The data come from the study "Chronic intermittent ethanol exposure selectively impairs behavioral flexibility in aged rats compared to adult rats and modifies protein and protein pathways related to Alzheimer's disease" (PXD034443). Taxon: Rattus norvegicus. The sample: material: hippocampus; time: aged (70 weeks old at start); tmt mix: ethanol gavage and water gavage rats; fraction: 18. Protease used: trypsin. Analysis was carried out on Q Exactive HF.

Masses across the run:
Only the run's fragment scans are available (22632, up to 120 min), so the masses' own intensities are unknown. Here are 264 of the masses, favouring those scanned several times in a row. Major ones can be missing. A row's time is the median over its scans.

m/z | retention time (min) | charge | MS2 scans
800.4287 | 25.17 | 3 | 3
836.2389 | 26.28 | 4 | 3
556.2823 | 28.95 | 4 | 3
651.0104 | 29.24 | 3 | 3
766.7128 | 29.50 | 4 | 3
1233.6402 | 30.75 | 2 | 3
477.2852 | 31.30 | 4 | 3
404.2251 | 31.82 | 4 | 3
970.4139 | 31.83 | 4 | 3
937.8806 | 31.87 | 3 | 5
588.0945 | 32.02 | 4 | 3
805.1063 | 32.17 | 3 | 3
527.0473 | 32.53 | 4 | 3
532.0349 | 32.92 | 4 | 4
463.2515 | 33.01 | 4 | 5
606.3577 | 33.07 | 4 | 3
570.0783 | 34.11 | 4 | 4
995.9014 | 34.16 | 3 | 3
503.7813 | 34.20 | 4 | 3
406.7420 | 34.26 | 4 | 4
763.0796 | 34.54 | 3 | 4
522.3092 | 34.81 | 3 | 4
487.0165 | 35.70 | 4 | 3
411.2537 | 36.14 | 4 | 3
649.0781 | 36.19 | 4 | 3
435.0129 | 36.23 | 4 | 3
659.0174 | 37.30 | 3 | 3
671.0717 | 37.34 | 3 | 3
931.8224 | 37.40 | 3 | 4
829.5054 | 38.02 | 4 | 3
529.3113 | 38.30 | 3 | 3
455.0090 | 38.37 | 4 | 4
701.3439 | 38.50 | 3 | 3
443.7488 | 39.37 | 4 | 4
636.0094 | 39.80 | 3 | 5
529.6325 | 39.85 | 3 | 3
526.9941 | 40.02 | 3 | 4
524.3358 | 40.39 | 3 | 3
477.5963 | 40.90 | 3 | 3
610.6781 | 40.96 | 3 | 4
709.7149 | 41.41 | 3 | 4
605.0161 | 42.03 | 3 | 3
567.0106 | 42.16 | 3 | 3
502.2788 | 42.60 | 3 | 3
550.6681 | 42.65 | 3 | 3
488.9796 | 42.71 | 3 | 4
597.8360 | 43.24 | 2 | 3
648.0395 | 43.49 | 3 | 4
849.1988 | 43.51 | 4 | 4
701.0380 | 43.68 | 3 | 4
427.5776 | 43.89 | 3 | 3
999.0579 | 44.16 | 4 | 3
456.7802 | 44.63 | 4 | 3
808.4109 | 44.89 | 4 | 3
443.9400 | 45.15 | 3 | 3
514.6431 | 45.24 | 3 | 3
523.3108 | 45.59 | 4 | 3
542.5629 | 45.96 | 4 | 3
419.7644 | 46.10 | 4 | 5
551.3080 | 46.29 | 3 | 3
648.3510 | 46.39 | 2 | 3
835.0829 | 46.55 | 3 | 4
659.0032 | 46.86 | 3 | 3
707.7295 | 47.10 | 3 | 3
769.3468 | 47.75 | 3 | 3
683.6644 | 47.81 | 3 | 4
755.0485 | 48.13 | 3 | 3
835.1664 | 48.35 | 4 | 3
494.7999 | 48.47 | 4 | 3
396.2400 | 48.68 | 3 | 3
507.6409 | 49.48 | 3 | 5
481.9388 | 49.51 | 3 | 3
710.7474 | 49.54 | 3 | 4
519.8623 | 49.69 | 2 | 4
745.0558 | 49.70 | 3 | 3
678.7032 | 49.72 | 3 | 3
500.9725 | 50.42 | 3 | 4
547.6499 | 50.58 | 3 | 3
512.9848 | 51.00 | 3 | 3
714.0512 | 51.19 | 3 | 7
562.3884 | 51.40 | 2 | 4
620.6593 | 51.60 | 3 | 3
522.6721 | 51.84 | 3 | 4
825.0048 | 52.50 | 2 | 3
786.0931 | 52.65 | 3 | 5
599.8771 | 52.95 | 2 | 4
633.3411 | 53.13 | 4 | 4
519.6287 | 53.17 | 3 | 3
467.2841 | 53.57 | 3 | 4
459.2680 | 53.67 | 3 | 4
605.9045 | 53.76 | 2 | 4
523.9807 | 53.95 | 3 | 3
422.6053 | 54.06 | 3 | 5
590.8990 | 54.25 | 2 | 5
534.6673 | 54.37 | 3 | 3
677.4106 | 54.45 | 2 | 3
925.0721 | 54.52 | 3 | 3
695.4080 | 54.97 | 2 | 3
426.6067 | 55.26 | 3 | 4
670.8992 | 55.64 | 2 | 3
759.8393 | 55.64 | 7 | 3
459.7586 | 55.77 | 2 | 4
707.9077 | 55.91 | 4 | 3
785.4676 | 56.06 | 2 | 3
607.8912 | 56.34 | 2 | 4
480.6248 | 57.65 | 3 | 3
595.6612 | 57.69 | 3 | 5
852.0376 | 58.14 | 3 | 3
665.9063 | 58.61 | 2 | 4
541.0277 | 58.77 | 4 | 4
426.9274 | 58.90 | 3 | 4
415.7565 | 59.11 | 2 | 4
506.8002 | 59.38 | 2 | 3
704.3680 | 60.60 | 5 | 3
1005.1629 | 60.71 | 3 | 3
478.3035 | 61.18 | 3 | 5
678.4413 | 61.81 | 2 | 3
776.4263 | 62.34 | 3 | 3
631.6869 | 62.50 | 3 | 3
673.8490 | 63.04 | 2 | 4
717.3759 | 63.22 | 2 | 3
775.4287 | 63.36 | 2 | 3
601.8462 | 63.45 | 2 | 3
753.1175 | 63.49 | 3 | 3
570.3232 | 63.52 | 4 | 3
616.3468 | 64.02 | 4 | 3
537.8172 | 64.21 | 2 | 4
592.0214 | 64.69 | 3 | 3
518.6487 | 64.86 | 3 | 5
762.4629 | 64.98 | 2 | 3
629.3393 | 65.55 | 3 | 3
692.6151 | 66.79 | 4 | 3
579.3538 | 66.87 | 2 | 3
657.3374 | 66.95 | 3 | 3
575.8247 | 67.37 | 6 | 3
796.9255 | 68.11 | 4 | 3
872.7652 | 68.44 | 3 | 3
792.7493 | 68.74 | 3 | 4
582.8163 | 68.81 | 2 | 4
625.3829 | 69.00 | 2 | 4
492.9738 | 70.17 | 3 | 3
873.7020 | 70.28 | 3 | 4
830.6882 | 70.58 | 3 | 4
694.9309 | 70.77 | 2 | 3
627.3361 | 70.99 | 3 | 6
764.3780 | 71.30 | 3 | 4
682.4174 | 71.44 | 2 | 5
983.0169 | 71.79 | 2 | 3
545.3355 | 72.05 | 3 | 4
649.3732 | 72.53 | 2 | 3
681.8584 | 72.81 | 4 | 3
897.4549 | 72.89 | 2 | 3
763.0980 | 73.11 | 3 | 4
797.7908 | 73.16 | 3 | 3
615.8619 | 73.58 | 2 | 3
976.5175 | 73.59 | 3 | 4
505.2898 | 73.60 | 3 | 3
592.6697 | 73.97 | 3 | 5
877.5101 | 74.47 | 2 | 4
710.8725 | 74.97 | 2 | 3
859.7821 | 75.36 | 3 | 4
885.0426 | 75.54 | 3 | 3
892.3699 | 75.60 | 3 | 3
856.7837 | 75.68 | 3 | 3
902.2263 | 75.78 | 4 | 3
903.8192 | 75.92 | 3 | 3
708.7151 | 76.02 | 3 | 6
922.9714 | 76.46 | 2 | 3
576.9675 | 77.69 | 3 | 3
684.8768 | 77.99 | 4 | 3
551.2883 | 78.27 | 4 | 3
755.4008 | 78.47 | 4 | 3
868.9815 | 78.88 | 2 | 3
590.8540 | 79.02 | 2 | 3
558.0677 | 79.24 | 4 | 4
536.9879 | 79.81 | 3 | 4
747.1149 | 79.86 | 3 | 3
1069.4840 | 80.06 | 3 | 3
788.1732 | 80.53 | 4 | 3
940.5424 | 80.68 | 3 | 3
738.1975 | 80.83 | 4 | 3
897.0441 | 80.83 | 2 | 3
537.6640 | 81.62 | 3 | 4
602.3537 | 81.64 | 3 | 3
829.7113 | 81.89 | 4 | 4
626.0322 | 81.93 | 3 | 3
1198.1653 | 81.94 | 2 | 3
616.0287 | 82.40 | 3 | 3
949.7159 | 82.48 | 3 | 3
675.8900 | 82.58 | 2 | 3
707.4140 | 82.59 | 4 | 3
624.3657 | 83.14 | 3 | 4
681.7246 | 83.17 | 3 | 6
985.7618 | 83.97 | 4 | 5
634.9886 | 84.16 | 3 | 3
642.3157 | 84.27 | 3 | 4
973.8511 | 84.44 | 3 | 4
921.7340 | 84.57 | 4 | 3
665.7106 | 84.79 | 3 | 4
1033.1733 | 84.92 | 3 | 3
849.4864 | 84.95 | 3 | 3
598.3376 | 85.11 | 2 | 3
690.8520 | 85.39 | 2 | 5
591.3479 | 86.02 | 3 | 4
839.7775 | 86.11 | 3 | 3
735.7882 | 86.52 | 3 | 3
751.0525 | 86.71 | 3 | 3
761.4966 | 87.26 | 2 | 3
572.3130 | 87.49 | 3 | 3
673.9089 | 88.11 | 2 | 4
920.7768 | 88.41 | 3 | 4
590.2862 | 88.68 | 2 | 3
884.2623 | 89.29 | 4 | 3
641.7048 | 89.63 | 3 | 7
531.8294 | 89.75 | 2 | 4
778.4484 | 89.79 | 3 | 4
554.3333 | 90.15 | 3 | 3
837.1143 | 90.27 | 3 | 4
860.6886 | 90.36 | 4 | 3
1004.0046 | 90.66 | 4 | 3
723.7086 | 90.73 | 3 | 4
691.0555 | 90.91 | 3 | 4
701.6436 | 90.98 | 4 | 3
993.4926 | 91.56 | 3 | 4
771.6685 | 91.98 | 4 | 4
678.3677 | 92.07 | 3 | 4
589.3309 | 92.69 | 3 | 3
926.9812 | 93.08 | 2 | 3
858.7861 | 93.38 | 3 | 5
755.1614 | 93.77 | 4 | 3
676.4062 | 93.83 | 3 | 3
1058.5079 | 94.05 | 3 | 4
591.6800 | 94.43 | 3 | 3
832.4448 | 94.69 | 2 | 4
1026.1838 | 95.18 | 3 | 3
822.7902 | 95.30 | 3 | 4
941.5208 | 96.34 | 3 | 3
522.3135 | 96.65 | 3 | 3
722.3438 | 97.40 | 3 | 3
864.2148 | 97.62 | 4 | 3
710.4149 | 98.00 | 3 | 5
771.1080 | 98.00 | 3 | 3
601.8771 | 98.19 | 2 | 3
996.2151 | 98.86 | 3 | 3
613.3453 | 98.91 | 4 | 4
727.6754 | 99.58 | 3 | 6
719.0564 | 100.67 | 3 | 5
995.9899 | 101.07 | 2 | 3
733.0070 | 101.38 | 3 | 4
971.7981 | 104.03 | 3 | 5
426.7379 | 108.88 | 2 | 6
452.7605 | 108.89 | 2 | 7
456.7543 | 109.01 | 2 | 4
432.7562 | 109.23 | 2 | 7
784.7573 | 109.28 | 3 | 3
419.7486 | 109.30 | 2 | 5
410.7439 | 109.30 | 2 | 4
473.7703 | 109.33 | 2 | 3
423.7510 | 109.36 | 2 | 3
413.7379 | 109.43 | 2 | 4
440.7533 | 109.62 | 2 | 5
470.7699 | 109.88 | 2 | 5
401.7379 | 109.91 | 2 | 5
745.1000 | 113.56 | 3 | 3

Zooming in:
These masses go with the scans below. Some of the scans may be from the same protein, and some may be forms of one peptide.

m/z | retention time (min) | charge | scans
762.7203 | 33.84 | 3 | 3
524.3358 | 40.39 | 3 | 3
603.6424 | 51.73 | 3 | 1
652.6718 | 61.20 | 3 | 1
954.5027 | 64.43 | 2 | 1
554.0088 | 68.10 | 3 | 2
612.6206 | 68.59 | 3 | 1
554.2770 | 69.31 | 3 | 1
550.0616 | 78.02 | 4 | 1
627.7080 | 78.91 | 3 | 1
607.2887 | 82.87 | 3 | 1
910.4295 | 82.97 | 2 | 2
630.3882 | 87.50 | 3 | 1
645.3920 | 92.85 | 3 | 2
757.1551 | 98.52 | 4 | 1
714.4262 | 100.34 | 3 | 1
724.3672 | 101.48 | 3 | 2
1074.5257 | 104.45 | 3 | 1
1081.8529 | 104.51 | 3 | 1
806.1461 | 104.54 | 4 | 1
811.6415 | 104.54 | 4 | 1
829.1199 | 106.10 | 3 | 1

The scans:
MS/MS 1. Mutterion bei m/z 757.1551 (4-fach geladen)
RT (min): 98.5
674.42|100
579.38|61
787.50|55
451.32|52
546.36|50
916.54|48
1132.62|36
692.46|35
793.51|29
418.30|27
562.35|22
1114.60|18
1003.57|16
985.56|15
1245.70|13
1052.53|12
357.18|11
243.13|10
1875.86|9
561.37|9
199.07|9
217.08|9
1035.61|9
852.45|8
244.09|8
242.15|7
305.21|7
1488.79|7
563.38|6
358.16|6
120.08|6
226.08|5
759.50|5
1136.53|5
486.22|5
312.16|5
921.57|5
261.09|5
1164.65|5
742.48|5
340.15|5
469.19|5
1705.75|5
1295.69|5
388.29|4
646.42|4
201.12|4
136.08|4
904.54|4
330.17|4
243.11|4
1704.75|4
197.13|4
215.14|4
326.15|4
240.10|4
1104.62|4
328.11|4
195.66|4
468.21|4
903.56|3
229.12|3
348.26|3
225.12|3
First choice: [TMTpro]-IQQLESELQDLEMENQTLQK[TMTpro] (prob. 99%)
Interpreted peaks: 674.42 is b3; 579.38 is y2; 787.50 is b4; 451.32 is y1; 546.36 is b2; 916.54 is b5; 1132.62 is b7; 692.46 is y3; 793.51 is y4; 418.30 is b1; 562.35 is y2-NH3; 1114.60 is b7-H2O; 1003.57 is b6; 985.56 is b6-H2O; 1245.70 is b8; 357.18 is int. LQD; 243.13 is int. LE; 561.37 is y2-H2O; 199.07 is int. ES-H2O; 217.08 is int. ES; 1035.61 is y6; 244.09 is int. QD; 242.15 is int. QL; 305.21 is tag ion; 1488.79 is b10; 358.16 is int. DLE; 759.50 is a4; 486.22 is int. ELQD; 312.16 is int. LES-H2O; 921.57 is y5; 261.09 is int. EM; 1164.65 is y7; 340.15 is int. DLE-H2O; 1295.69 is y8; 646.42 is a3; 201.12 is int. DL-CO; 904.54 is y5-NH3; 330.17 is int. LES; 243.11 is int. NQ; 197.13 is int. TL-H2O; 215.14 is int. TL; 1104.62 is a7; 903.56 is y5-H2O; 229.12 is int. DL; 225.12 is int. LE-H2O

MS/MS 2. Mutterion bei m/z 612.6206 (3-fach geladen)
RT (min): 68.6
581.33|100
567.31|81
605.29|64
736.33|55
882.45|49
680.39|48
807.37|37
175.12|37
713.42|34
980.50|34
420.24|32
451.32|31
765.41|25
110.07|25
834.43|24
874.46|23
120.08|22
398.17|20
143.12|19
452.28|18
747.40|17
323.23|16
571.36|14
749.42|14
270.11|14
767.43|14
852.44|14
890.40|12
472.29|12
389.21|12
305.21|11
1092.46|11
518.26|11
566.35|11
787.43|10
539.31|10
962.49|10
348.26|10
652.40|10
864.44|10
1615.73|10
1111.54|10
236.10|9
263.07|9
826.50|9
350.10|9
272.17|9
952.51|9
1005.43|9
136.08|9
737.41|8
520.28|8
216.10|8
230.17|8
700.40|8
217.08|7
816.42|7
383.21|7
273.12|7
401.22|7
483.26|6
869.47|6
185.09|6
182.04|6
First choice: [TMTpro]-DFLSDM[Oxidation]AMSEVDR (prob. 99%)
Interpreted peaks: 567.31 is b2; 605.29 is y5; 736.33 is y6; 882.45 is b5; 680.39 is b3; 807.37 is y7; 175.12 is y1; 420.24 is b1; 120.08 is immonium F; 749.42 is b4-H2O; 767.43 is b4; 890.40 is y8-CH4SO; 389.21 is y3; 305.21 is tag ion; 1092.46 is y10-CH4SO; 518.26 is y4; 539.31 is a2; 652.40 is a3; 864.44 is b5-H2O; 263.07 is int. DM[Oxidation]; 350.10 is int. SDM[Oxidation]; 1005.43 is y9-CH4SO; 217.08 is int. SE; 273.12 is y2-NH3

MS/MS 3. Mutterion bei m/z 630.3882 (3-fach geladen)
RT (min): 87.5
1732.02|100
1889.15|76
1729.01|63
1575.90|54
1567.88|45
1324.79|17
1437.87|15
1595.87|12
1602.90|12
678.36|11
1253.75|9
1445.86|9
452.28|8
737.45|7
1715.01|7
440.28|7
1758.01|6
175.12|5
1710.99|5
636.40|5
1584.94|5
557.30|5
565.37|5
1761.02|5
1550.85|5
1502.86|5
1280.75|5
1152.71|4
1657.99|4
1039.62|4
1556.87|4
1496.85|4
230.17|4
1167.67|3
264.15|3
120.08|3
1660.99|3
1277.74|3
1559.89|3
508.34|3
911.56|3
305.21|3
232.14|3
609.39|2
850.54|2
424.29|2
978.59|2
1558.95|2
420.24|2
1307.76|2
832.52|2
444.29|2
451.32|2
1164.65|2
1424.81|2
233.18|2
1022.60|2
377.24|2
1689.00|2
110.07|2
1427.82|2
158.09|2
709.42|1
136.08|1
First choice: unidentified

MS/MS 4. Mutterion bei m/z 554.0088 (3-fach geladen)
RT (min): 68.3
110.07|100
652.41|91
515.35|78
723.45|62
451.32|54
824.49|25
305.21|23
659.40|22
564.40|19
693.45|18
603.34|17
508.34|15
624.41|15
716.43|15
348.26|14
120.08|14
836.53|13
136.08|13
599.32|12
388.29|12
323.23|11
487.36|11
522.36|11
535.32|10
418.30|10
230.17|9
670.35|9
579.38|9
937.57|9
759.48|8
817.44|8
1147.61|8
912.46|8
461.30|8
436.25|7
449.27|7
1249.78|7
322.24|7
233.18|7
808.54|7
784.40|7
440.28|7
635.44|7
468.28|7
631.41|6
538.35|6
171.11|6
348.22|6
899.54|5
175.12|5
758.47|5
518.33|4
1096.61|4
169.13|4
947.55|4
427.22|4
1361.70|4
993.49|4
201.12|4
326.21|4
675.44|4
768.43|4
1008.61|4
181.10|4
First choice: [TMTpro]-PLHAIMEIK[TMTpro] (prob. 99%)
Interpreted peaks: 110.07 is immonium H; 652.41 is b3; 515.35 is b2; 723.45 is b4; 451.32 is y1; 824.49 is y4; 305.21 is tag ion; 564.40 is y2; 693.45 is y3; 624.41 is a3; 836.53 is b5; 487.36 is a2; 937.57 is y5; 808.54 is a5; 1096.61 is b7; 675.44 is y3-H2O; 1008.61 is y6

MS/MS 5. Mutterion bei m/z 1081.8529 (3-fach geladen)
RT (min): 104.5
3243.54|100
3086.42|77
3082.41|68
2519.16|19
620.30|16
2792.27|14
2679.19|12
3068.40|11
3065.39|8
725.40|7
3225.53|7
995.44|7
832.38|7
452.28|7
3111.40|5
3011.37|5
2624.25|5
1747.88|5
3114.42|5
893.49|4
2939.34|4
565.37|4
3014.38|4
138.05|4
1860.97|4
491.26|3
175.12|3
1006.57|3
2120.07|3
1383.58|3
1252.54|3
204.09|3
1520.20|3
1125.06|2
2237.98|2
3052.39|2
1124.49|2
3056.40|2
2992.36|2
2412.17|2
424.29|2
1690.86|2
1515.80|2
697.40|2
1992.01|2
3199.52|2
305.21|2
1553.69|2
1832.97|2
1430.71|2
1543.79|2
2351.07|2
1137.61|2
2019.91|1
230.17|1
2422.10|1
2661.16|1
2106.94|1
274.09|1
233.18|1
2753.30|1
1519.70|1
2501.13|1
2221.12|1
First choice: unknown

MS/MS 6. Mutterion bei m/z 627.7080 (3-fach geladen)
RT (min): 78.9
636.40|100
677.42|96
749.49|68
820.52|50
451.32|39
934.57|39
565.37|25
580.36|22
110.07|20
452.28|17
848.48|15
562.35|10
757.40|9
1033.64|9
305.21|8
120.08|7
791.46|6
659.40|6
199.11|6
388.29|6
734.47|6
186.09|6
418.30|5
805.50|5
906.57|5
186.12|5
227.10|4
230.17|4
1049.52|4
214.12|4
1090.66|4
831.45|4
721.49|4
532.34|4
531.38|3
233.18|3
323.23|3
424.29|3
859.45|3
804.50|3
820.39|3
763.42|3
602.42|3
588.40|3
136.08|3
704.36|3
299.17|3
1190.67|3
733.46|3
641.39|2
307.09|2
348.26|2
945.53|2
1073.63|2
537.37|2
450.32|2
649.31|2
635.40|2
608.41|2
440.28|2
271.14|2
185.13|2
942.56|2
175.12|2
First choice: [TMTpro]-FIALANVGNPEK[TMTpro] (prob. 99%)
Interpreted peaks: 636.40 is b3; 677.42 is y3; 749.49 is b4; 820.52 is b5; 451.32 is y1; 934.57 is b6; 565.37 is b2; 580.36 is y2; 452.28 is b1; 848.48 is y5; 562.35 is y2-H2O; 1033.64 is b7; 305.21 is tag ion; 120.08 is immonium F; 791.46 is y4; 659.40 is y3-H2O; 199.11 is int. PE-CO; 186.09 is int. AN; 906.57 is a6; 186.12 is int. NV-CO; 227.10 is int. PE; 214.12 is int. NV; 1090.66 is b8; 831.45 is y5-NH3; 721.49 is a4; 424.29 is a1; 299.17 is int. LAN; 1073.63 is b8-NH3; 537.37 is a2; 608.41 is a3; 271.14 is int. NVG; 185.13 is int. IA

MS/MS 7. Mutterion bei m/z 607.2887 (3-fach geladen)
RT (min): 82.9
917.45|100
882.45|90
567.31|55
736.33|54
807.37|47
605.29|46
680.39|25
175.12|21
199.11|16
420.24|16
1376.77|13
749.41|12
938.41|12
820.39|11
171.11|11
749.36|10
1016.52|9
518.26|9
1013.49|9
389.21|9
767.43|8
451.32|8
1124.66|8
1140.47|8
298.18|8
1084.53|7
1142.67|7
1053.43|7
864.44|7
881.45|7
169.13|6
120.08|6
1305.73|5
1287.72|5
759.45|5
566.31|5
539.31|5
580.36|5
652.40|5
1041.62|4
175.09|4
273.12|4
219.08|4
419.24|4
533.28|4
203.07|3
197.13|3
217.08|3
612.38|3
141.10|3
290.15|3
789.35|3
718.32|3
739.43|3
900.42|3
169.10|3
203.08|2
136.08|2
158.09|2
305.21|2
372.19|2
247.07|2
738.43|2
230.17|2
Relative to scan 2, this peptide measures about 16.00 Da lighter. Shared peaks include that scan's b4, b5, y1, y3, y4, y5, y6 and y7.
First choice: [TMTpro]-DFLSDMAMSEVDR (prob. 99%)
Interpreted peaks: 882.45 is b5; 567.31 is b2; 736.33 is y6; 807.37 is y7; 605.29 is y5; 680.39 is b3; 175.12 is y1; 420.24 is b1; 749.41 is b4-H2O; 938.41 is y8; 518.26 is y4; 1013.49 is b6; 389.21 is y3; 767.43 is b4; 1140.47 is y10; 1084.53 is b7; 1053.43 is y9; 864.44 is b5-H2O; 120.08 is immonium F; 539.31 is a2; 652.40 is a3; 175.09 is int. MA-CO; 273.12 is y2-NH3; 219.08 is int. MS; 203.07 is int. SD; 217.08 is int. SE; 290.15 is y2; 789.35 is y7-H2O; 718.32 is y6-H2O; 739.43 is a4; 203.08 is int. MA; 158.09 is y1-NH3; 305.21 is tag ion; 372.19 is y3-NH3; 247.07 is int. DM

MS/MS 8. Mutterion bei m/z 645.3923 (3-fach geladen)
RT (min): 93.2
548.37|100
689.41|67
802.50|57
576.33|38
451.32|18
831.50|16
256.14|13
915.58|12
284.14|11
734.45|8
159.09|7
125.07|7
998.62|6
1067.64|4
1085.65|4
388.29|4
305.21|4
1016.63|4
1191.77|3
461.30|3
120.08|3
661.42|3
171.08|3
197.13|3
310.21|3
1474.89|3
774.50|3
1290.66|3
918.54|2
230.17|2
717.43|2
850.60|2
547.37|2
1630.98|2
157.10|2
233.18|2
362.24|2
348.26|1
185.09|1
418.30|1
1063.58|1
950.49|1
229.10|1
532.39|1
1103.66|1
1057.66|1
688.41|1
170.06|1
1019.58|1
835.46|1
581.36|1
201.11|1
First choice: [TMTpro]-GVDILLTSPWPK[TMTpro] (prob. 99%)
Interpreted peaks: 548.37 is y2; 689.41 is b4; 802.50 is b5; 576.33 is b3; 451.32 is y1; 831.50 is y4; 256.14 is int. PW-CO; 915.58 is b6; 284.14 is int. PW; 734.45 is y3; 159.09 is immonium W; 998.62 is b7-H2O; 1085.65 is b8-H2O; 305.21 is tag ion; 1016.63 is b7; 461.30 is b2; 661.42 is a4; 774.50 is a5; 918.54 is y5; 717.43 is y3-NH3; 157.10 is int. SP-CO; 362.24 is b1; 185.09 is int. SP; 1103.66 is b8; 1019.58 is y6

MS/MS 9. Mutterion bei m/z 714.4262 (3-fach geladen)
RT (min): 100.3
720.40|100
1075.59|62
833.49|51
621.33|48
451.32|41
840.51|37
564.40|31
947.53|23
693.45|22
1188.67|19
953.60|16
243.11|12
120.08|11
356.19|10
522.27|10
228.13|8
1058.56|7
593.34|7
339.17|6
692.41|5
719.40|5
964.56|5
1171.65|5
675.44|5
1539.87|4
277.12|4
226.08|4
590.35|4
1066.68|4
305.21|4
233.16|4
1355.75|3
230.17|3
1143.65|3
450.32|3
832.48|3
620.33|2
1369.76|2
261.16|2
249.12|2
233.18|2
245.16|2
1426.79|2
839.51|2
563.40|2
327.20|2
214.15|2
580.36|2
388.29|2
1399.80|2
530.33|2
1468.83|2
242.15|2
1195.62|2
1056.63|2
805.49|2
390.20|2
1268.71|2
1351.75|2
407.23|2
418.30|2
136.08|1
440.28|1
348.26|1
First choice: [TMTpro]-GC[Carbamidomethyl]VVLNQLLFELK[TMTpro] (prob. 99%)
Interpreted peaks: 720.40 is b4; 1075.59 is b7; 833.49 is b5; 621.33 is b3; 451.32 is y1; 840.51 is y4; 564.40 is y2; 947.53 is b6; 693.45 is y3; 1188.67 is b8; 953.60 is y5; 243.11 is int. NQ; 120.08 is immonium F; 356.19 is int. LNQ; 522.27 is b2; 228.13 is int. LN; 1058.56 is b7-NH3; 593.34 is a3; 692.41 is a4; 1171.65 is b8-NH3; 675.44 is y3-H2O; 277.12 is int. FE; 1066.68 is y6; 305.21 is tag ion; 233.16 is int. LF-CO; 261.16 is int. LF; 249.12 is int. FE-CO; 327.20 is int. VLN; 214.15 is int. QL-CO; 242.15 is int. QL; 805.49 is a5; 390.20 is int. LFE

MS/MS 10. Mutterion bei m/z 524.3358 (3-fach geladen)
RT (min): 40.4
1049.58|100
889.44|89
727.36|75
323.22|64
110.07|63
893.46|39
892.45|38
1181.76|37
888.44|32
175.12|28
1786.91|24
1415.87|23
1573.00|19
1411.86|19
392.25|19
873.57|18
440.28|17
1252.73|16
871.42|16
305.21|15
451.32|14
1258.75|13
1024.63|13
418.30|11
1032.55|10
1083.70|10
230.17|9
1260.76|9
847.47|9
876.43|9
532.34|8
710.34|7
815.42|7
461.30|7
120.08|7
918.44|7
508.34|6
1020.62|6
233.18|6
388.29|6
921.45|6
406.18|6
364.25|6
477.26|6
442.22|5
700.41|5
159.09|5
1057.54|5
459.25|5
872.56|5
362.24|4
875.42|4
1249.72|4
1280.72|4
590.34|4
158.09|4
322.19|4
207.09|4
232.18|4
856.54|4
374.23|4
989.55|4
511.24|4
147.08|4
First choice: no reliable match

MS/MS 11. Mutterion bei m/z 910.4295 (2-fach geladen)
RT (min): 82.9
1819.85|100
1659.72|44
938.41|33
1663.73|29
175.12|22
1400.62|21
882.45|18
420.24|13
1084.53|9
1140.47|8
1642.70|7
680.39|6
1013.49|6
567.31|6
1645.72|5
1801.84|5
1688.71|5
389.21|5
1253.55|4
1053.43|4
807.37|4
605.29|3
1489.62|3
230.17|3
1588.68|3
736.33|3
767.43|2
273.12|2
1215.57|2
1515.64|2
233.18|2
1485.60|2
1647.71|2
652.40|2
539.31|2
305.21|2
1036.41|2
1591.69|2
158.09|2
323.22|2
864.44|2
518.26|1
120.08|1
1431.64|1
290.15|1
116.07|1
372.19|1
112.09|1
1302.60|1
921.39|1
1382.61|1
The same neutral mass as scan 7, at another charge and at about the same time. The peaks in common include that scan's y3, y4, y5, y6, y7, y8, y9 and y10.
First choice: [TMTpro]-DFLSDMAMSEVDR (prob. 99%)
Interpreted peaks: 1819.85 is p; 938.41 is y8; 175.12 is y1; 1400.62 is y12; 882.45 is b5; 420.24 is b1; 1084.53 is b7; 1140.47 is y10; 680.39 is b3; 1013.49 is b6; 567.31 is b2; 389.21 is y3; 1253.55 is y11; 1053.43 is y9; 807.37 is y7; 605.29 is y5; 736.33 is y6; 767.43 is b4; 273.12 is y2-NH3; 1215.57 is b8; 652.40 is a3; 539.31 is a2; 305.21 is tag ion; 1036.41 is y9-NH3; 158.09 is y1-NH3; 864.44 is b5-H2O; 518.26 is y4; 120.08 is immonium F; 1431.64 is b10; 290.15 is y2; 372.19 is y3-NH3; 112.09 is immonium R-NH3; 1302.60 is b9; 1382.61 is y12-H2O

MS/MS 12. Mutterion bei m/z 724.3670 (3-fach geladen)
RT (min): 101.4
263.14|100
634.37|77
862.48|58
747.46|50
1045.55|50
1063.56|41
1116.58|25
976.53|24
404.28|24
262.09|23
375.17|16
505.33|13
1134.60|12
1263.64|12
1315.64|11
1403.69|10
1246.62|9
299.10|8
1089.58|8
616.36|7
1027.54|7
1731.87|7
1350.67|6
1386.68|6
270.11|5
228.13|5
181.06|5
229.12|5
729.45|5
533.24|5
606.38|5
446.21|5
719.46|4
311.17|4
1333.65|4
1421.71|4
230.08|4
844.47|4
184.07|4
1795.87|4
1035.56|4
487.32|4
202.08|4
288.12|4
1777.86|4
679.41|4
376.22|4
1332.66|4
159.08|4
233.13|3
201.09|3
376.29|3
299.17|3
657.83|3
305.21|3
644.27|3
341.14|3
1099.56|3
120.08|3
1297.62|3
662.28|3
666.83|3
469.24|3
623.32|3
First choice: [TMTpro]-VTEIDNSAESAINM[Oxidation]LPF (prob. 99%)
Interpreted peaks: 263.14 is y2; 634.37 is b3; 862.48 is b5; 747.46 is b4; 1045.55 is b7-H2O; 1063.56 is b7; 1116.58 is b8-H2O; 976.53 is b6; 404.28 is b1; 262.09 is int. NM[Oxidation]; 375.17 is int. INM[Oxidation]; 505.33 is b2; 1134.60 is b8; 1263.64 is b9; 1403.69 is b11-H2O; 1246.62 is b9-NH3; 616.36 is b3-H2O; 1731.87 is b14-CH4SO; 1350.67 is b10; 270.11 is int. SAE-H2O; 228.13 is int. IN; 229.12 is int. ID; 729.45 is b4-H2O; 606.38 is a3; 446.21 is int. AINM[Oxidation]; 719.46 is a4; 1333.65 is b10-NH3; 1421.71 is b11; 230.08 is int. DN; 844.47 is b5-H2O; 184.07 is int. NS-H2O; 1795.87 is b14; 1035.56 is a7; 487.32 is b2-H2O; 202.08 is int. NS; 288.12 is int. SAE; 1777.86 is b14-H2O; 376.22 is y3; 1332.66 is b10-H2O; 159.08 is int. SA; 201.09 is int. AE; 376.29 is a1; 299.17 is int. AIN; 305.21 is tag ion; 120.08 is immonium F

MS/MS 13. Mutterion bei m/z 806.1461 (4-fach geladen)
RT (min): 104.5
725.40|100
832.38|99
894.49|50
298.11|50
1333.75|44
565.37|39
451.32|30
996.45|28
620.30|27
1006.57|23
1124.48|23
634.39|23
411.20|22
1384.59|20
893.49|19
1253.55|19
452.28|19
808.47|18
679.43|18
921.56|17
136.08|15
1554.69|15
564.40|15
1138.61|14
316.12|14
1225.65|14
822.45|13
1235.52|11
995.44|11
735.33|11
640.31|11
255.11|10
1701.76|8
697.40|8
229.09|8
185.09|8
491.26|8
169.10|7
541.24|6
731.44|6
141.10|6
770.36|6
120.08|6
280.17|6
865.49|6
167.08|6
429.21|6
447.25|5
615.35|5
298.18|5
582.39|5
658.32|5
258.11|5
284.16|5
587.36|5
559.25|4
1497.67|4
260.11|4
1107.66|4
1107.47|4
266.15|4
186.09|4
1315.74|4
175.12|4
First choice: [TMTpro]-FLC[Carbamidomethyl]PAIMSPSLFGLMQEYPDEQTSR (prob. 99%)
Interpreted peaks: 725.40 is b3; 832.38 is y7; 565.37 is b2; 620.30 is y5; 1006.57 is b6; 1124.48 is y9; 893.49 is b5; 452.28 is b1; 136.08 is immonium Y; 822.45 is b4; 1235.52 is y10-NH3; 995.44 is y8; 735.33 is y6; 697.40 is a3; 185.09 is int. SP; 491.26 is y4; 169.10 is int. PA; 141.10 is int. PA-CO; 120.08 is immonium F; 280.17 is int. PSL-H2O; 865.49 is a5; 167.08 is int. SP-H2O; 615.35 is int. PSLFGL; 298.18 is int. PSL; 258.11 is int. QE; 260.11 is int. MQ; 175.12 is y1

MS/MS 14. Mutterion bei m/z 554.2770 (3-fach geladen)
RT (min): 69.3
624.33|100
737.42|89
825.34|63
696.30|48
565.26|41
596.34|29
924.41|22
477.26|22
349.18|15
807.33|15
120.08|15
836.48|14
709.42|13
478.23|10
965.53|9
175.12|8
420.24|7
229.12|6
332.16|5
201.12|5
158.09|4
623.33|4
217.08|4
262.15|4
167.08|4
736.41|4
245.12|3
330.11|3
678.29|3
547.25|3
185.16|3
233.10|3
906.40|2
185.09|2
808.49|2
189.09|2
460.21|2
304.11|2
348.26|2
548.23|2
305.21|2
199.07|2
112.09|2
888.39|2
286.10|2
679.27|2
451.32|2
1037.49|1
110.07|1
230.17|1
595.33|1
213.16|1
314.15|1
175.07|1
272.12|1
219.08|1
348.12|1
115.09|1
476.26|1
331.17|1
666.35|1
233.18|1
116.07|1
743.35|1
First choice: [TMTpro]-DGFLVEMSESSR (prob. 99%)
Interpreted peaks: 624.33 is b3; 737.42 is b4; 825.34 is y7; 696.30 is y6; 565.26 is y5; 596.34 is a3; 924.41 is y8; 477.26 is b2; 349.18 is y3; 807.33 is y7-H2O; 120.08 is immonium F; 836.48 is b5; 709.42 is a4; 478.23 is y4; 965.53 is b6; 175.12 is y1; 420.24 is b1; 229.12 is int. VE; 332.16 is y3-NH3; 201.12 is int. VE-CO; 158.09 is y1-NH3; 217.08 is int. SE; 262.15 is y2; 245.12 is y2-NH3; 330.11 is int. EMS-H2O; 678.29 is y6-H2O; 547.25 is y5-H2O; 185.16 is int. LV-CO; 906.40 is y8-H2O; 808.49 is a5; 189.09 is int. SE-CO; 460.21 is y4-H2O; 304.11 is int. SES; 548.23 is y5-NH3; 305.21 is tag ion; 199.07 is int. SE-H2O; 112.09 is immonium R-NH3; 286.10 is int. SES-H2O; 679.27 is y6-NH3; 1037.49 is y9; 213.16 is int. LV; 175.07 is int. SS; 219.08 is int. MS; 348.12 is int. EMS; 331.17 is y3-H2O

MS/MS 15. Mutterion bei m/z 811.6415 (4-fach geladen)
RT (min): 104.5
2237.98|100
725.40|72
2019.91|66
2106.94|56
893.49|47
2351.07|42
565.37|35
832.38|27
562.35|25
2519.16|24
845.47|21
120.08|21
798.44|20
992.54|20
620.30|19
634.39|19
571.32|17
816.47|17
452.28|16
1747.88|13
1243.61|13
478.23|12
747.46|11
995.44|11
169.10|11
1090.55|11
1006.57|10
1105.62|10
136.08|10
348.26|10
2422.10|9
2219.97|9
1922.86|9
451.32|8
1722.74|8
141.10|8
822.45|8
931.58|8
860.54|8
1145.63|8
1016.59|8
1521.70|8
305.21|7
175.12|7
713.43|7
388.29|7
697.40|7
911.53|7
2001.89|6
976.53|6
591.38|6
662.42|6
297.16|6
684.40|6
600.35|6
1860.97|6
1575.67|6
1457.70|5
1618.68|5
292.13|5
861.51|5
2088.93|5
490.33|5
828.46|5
First choice: no confident match

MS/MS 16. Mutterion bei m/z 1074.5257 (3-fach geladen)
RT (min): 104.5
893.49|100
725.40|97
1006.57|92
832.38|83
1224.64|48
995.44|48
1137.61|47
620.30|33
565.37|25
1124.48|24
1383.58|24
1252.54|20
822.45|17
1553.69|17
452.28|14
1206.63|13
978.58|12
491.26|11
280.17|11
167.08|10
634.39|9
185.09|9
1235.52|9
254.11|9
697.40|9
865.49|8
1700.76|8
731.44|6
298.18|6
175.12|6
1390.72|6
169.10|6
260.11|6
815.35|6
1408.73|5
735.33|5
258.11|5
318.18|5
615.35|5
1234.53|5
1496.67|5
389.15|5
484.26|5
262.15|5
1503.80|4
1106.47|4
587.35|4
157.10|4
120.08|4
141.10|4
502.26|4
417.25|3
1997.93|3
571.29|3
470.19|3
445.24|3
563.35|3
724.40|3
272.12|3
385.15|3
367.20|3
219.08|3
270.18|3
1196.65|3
The same neutral mass as scan 13, in a different charge state and at about the same time. Shared peaks include that scan's b6, y1, y4, y5, y6, y7, y8 and y9.
First choice: [TMTpro]-FLC[Carbamidomethyl]PAIMSPSLFGLMQEYPDEQTSR (prob. 99%)
Interpreted peaks: 893.49 is b5; 725.40 is b3; 1006.57 is b6; 832.38 is y7; 1224.64 is b8; 995.44 is y8; 1137.61 is b7; 620.30 is y5; 565.37 is b2; 1124.48 is y9; 1383.58 is y11; 1252.54 is y10; 822.45 is b4; 1553.69 is y13; 452.28 is b1; 1206.63 is b8-H2O; 978.58 is a6; 491.26 is y4; 280.17 is int. PSL-H2O; 167.08 is int. SP-H2O; 185.09 is int. SP; 1235.52 is y10-NH3; 254.11 is int. SPS-H2O; 697.40 is a3; 865.49 is a5; 1700.76 is y14; 298.18 is int. PSL; 175.12 is y1; 1390.72 is b10-H2O; 169.10 is int. PA; 260.11 is int. MQ; 815.35 is y7-NH3; 1408.73 is b10; 735.33 is y6; 258.11 is int. QE; 318.18 is int. LFG; 615.35 is int. PSLFGL; 1234.53 is y10-H2O; 1496.67 is y12; 389.15 is int. MQE; 262.15 is y2; 1503.80 is b11-H2O; 1106.47 is y9-H2O; 157.10 is int. SP-CO; 120.08 is immonium F; 141.10 is int. PA-CO; 502.26 is int. PSLFG; 1997.93 is y17; 470.19 is int. PDEQ; 445.24 is int. PSLF; 272.12 is int. SPS; 219.08 is int. MS; 1196.65 is a8

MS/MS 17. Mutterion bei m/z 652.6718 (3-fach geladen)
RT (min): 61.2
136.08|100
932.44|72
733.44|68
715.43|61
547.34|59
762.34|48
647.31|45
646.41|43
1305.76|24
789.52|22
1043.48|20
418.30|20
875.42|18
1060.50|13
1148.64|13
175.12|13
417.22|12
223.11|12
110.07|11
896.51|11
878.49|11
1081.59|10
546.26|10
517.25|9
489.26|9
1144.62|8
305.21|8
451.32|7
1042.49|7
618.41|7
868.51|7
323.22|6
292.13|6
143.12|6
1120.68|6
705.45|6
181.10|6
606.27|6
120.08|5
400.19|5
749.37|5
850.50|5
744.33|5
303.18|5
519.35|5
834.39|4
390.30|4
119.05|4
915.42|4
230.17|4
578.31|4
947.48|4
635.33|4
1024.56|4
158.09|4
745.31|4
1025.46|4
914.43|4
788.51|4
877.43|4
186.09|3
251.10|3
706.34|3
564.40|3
First choice: [TMTpro]-LEVSYQGLDTENQR (prob. 99%)
Interpreted peaks: 136.08 is immonium Y; 932.44 is y8; 733.44 is b4; 715.43 is b4-H2O; 547.34 is b2; 762.34 is y6; 647.31 is y5; 646.41 is b3; 1043.48 is y9-NH3; 418.30 is b1; 875.42 is y7; 1060.50 is y9; 175.12 is y1; 417.22 is y3; 223.11 is int. SY-CO; 896.51 is b5; 878.49 is b5-H2O; 1081.59 is b7; 546.26 is y4; 305.21 is tag ion; 1042.49 is y9-H2O; 618.41 is a3; 868.51 is a5; 292.13 is int. YQ; 705.45 is a4; 400.19 is y3-NH3; 744.33 is y6-H2O; 303.18 is y2; 519.35 is a2; 390.30 is a1; 915.42 is y8-NH3; 1024.56 is b6; 158.09 is y1-NH3; 745.31 is y6-NH3; 914.43 is y8-H2O; 186.09 is int. QG; 251.10 is int. SY

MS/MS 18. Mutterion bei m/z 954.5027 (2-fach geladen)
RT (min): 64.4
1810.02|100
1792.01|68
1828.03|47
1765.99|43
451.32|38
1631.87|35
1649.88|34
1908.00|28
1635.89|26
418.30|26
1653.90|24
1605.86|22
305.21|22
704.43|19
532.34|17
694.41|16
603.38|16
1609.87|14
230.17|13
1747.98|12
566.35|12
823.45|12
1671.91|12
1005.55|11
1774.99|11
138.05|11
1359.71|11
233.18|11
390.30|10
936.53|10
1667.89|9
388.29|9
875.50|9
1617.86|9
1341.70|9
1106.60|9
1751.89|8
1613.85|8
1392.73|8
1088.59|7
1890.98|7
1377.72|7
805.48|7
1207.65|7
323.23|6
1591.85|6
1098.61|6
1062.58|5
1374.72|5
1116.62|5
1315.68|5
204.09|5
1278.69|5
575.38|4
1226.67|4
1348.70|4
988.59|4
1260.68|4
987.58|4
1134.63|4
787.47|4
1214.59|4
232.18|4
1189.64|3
First choice: [TMTpro]-LNATTS[Phospho]LEQDK[TMTpro] (prob. 98%)
Interpreted peaks: 451.32 is y1; 1908.00 is p; 418.30 is b1; 305.21 is tag ion; 704.43 is b4; 532.34 is b2; 694.41 is y3; 603.38 is b3; 566.35 is y2; 823.45 is y4; 1005.55 is y6-H3PO4; 1359.71 is b10-H3PO4; 390.30 is a1; 936.53 is y5; 1106.60 is y7-H3PO4; 1392.73 is y10-H3PO4; 1207.65 is y8-H3PO4; 1116.62 is b8-H3PO4; 1278.69 is y9-H3PO4; 575.38 is a3; 988.59 is b7-H3PO4+i; 987.58 is b7-H3PO4; 787.47 is b5-H2O; 1214.59 is b8

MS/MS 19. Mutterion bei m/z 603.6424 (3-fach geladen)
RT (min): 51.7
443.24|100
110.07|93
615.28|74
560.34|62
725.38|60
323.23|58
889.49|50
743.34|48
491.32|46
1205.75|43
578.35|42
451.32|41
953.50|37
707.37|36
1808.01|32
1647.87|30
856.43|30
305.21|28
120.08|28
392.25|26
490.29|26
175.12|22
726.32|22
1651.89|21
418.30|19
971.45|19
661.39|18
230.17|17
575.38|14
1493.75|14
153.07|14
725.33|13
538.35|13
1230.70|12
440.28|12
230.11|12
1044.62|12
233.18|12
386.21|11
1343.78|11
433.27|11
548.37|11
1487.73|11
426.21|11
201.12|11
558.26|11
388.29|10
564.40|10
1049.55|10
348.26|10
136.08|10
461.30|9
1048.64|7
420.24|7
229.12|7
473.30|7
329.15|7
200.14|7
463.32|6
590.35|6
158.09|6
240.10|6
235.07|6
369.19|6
First choice: [TMTpro]-SVSM[Oxidation]LDLQGDGPGGR (prob. 99%)
Interpreted peaks: 443.24 is y5; 615.28 is y7; 560.34 is b3-H2O; 725.38 is b4; 889.49 is b6-CH4SO; 743.34 is y8; 491.32 is b2; 578.35 is b3; 953.50 is b6; 707.37 is b4-H2O; 856.43 is y9; 305.21 is tag ion; 392.25 is b1; 175.12 is y1; 726.32 is y8-NH3; 971.45 is y10; 661.39 is b4-CH4SO; 725.33 is y8-H2O; 386.21 is y4; 426.21 is y5-NH3; 201.12 is int. LD-CO; 558.26 is y6; 229.12 is int. LD; 473.30 is b2-H2O; 463.32 is a2; 158.09 is y1-NH3; 235.07 is int. SM[Oxidation]; 369.19 is y4-NH3

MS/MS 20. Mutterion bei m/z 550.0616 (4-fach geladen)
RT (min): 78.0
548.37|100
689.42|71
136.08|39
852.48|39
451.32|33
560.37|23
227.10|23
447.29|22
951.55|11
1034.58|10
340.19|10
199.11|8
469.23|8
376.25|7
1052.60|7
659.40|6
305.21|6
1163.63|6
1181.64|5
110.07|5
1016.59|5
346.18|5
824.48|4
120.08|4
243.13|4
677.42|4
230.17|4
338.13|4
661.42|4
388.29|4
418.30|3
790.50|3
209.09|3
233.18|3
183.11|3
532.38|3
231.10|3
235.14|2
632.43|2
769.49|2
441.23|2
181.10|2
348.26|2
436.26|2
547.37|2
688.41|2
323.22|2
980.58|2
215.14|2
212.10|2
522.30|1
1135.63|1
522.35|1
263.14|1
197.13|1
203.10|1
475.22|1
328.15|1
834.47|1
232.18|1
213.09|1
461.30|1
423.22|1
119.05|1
First choice: [TMTpro]-AALEYVTEPELEPK[TMTpro] (prob. 99%)
Interpreted peaks: 548.37 is y2; 689.42 is b4; 136.08 is immonium Y; 852.48 is b5; 451.32 is y1; 560.37 is b3; 227.10 is int. EP; 447.29 is b2; 951.55 is b6; 1034.58 is b7-H2O; 340.19 is int. PEL; 199.11 is int. EP-CO; 469.23 is int. EPEL; 376.25 is b1; 1052.60 is b7; 659.40 is y3-H2O; 305.21 is tag ion; 1163.63 is b8-H2O; 1181.64 is b8; 1016.59 is y6; 824.48 is a5; 243.13 is int. LE; 677.42 is y3; 661.42 is a4; 790.50 is y4; 209.09 is int. EP-H2O; 532.38 is a3; 231.10 is int. TE; 235.14 is int. YV-CO; 348.26 is a1; 215.14 is int. LE-CO; 263.14 is int. YV; 203.10 is int. TE-CO; 328.15 is int. TEP; 834.47 is b5-H2O; 213.09 is int. TE-H2O

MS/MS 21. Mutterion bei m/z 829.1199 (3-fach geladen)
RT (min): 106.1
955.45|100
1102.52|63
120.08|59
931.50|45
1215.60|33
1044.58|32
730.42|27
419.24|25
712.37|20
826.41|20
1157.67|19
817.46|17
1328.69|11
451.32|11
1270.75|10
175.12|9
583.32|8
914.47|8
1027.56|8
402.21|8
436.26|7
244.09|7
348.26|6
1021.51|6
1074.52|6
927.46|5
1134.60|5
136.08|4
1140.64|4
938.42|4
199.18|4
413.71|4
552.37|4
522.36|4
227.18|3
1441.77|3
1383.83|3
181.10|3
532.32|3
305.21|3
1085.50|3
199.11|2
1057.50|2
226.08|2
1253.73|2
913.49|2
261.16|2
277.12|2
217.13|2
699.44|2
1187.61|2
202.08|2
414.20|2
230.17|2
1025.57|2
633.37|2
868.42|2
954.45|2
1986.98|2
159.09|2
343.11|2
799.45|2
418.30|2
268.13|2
First choice: [TMTpro]-MFENEFLLLLNSPTIPFR (prob. 99%)
Interpreted peaks: 955.45 is b5; 1102.52 is b6; 120.08 is immonium F; 931.50 is y8; 1215.60 is b7; 1044.58 is y9; 730.42 is y6; 419.24 is y3; 712.37 is b3; 826.41 is b4; 1157.67 is y10; 817.46 is y7; 1328.69 is b8; 1270.75 is y11; 175.12 is y1; 583.32 is b2; 914.47 is y8-NH3; 1027.56 is y9-NH3; 402.21 is y3-NH3; 436.26 is b1; 244.09 is int. EN; 1074.52 is a6; 927.46 is a5; 1140.64 is y10-NH3; 938.42 is b5-NH3; 199.18 is int. LL-CO; 227.18 is int. LL; 1441.77 is b9; 1383.83 is y12; 181.10 is int. PT-H2O; 532.32 is y4; 305.21 is tag ion; 1085.50 is b6-NH3; 199.11 is int. PT; 226.08 is int. EN-H2O; 1253.73 is y11-NH3; 913.49 is y8-H2O; 261.16 is int. FL; 277.12 is int. FE; 1187.61 is a7; 202.08 is int. NS; 633.37 is y5; 799.45 is y7-H2O

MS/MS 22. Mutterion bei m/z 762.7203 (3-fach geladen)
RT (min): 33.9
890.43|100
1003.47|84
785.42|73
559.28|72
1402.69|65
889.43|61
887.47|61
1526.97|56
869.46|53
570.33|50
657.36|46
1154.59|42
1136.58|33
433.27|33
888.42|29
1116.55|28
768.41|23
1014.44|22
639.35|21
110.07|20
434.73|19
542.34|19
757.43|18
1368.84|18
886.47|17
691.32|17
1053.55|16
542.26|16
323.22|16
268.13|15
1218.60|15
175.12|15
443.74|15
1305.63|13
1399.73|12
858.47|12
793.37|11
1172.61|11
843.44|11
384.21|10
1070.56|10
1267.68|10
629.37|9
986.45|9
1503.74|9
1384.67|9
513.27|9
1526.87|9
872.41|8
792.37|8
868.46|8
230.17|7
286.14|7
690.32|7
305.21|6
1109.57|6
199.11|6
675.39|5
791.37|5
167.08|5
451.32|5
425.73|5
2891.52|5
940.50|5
First choice: [TMTpro]-QHSQTPSTLNPTMPASER (prob. 99%)
Interpreted peaks: 785.42 is b4; 559.28 is y5; 570.33 is b2; 657.36 is b3; 433.27 is b1; 888.42 is y8; 639.35 is b3-H2O; 110.07 is immonium H; 434.73 is b5-H2O^2; 542.34 is a2; 757.43 is a4; 886.47 is b5; 542.26 is y5-NH3; 268.13 is int. TPS-H2O; 175.12 is y1; 443.74 is b5^2; 858.47 is a5; 384.21 is b4-H2O^2; 1070.56 is b7; 629.37 is a3; 513.27 is int. PSTLN; 868.46 is b5-H2O; 286.14 is int. TPS; 690.32 is y6; 305.21 is tag ion; 791.37 is y7

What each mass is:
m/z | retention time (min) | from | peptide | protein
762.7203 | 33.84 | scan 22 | [TMTpro]-QHSQTPSTLNPTMPASER | Syngap1
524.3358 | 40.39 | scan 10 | unassigned | -
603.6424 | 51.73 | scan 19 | [TMTpro]-SVSM[Oxidation]LDLQGDGPGGR | Syngap1
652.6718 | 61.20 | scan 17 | [TMTpro]-LEVSYQGLDTENQR | Ccdc88a
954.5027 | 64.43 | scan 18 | [TMTpro]-LNATTS[Phospho]LEQDK[TMTpro] | Wfs1
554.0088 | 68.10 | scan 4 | [TMTpro]-PLHAIMEIK[TMTpro] | Wfs1
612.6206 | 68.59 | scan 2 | [TMTpro]-DFLSDM[Oxidation]AMSEVDR | Syngap1
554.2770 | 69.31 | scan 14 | [TMTpro]-DGFLVEMSESSR | Abr
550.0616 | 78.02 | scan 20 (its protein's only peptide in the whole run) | [TMTpro]-AALEYVTEPELEPK[TMTpro] | Kndc1 (rests on one peptide)
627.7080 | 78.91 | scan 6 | [TMTpro]-FIALANVGNPEK[TMTpro] | Cwf19l1
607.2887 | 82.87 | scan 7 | [TMTpro]-DFLSDMAMSEVDR | Syngap1
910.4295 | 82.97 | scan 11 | [TMTpro]-DFLSDMAMSEVDR | Syngap1
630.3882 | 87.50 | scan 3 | unassigned | -
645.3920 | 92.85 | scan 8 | [TMTpro]-GVDILLTSPWPK[TMTpro] | Cwf19l1
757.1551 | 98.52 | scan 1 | [TMTpro]-IQQLESELQDLEMENQTLQK[TMTpro] | Ccdc88a
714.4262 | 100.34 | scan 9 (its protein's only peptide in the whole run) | [TMTpro]-GC[Carbamidomethyl]VVLNQLLFELK[TMTpro] | C9h2orf69 (rests on one peptide)
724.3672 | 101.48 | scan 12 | [TMTpro]-VTEIDNSAESAINM[Oxidation]LPF | Wfs1
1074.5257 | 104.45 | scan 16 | [TMTpro]-FLC[Carbamidomethyl]PAIMSPSLFGLMQEYPDEQTSR | Syngap1
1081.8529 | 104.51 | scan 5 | unassigned | -
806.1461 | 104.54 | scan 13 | [TMTpro]-FLC[Carbamidomethyl]PAIMSPSLFGLMQEYPDEQTSR | Syngap1
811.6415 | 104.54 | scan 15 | unassigned | -
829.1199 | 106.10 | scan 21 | [TMTpro]-MFENEFLLLLNSPTIPFR | Abr

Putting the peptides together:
- Scans 1 and 17: 2 peptides of Coiled coil domain containing 88A (Ccdc88a, A0ABK0LW68). These scans cover residues 754-767 and 779-798 of its 2016 residues.
- Scans 2, 7, 11, 13, 16, 19 and 22: 4 peptides of Ras/Rap GTPase-activating protein SynGAP (Syngap1, Q9QUH6). These scans cover residues 463-475, 597-621, 840-854 and 1136-1153 of its 1308 residues.
- Scans 4, 12 and 18: 3 peptides of Wolframin ER transmembrane glycoprotein (Wfs1, E9PT53). These scans cover residues 80-90, 347-355 and 764-780 of its 943 residues.
- Scans 6 and 8: 2 peptides of CWF19-like protein 1 (Cwf19l1, A6JHE9). These scans cover residues 148-159 and 223-234 of its 537 residues.
- Scans 14 and 21: 2 peptides of Active breakpoint cluster region-related protein (Abr, A0A0G2JTR4). These scans cover residues 305-316 and 411-428 of its 859 residues.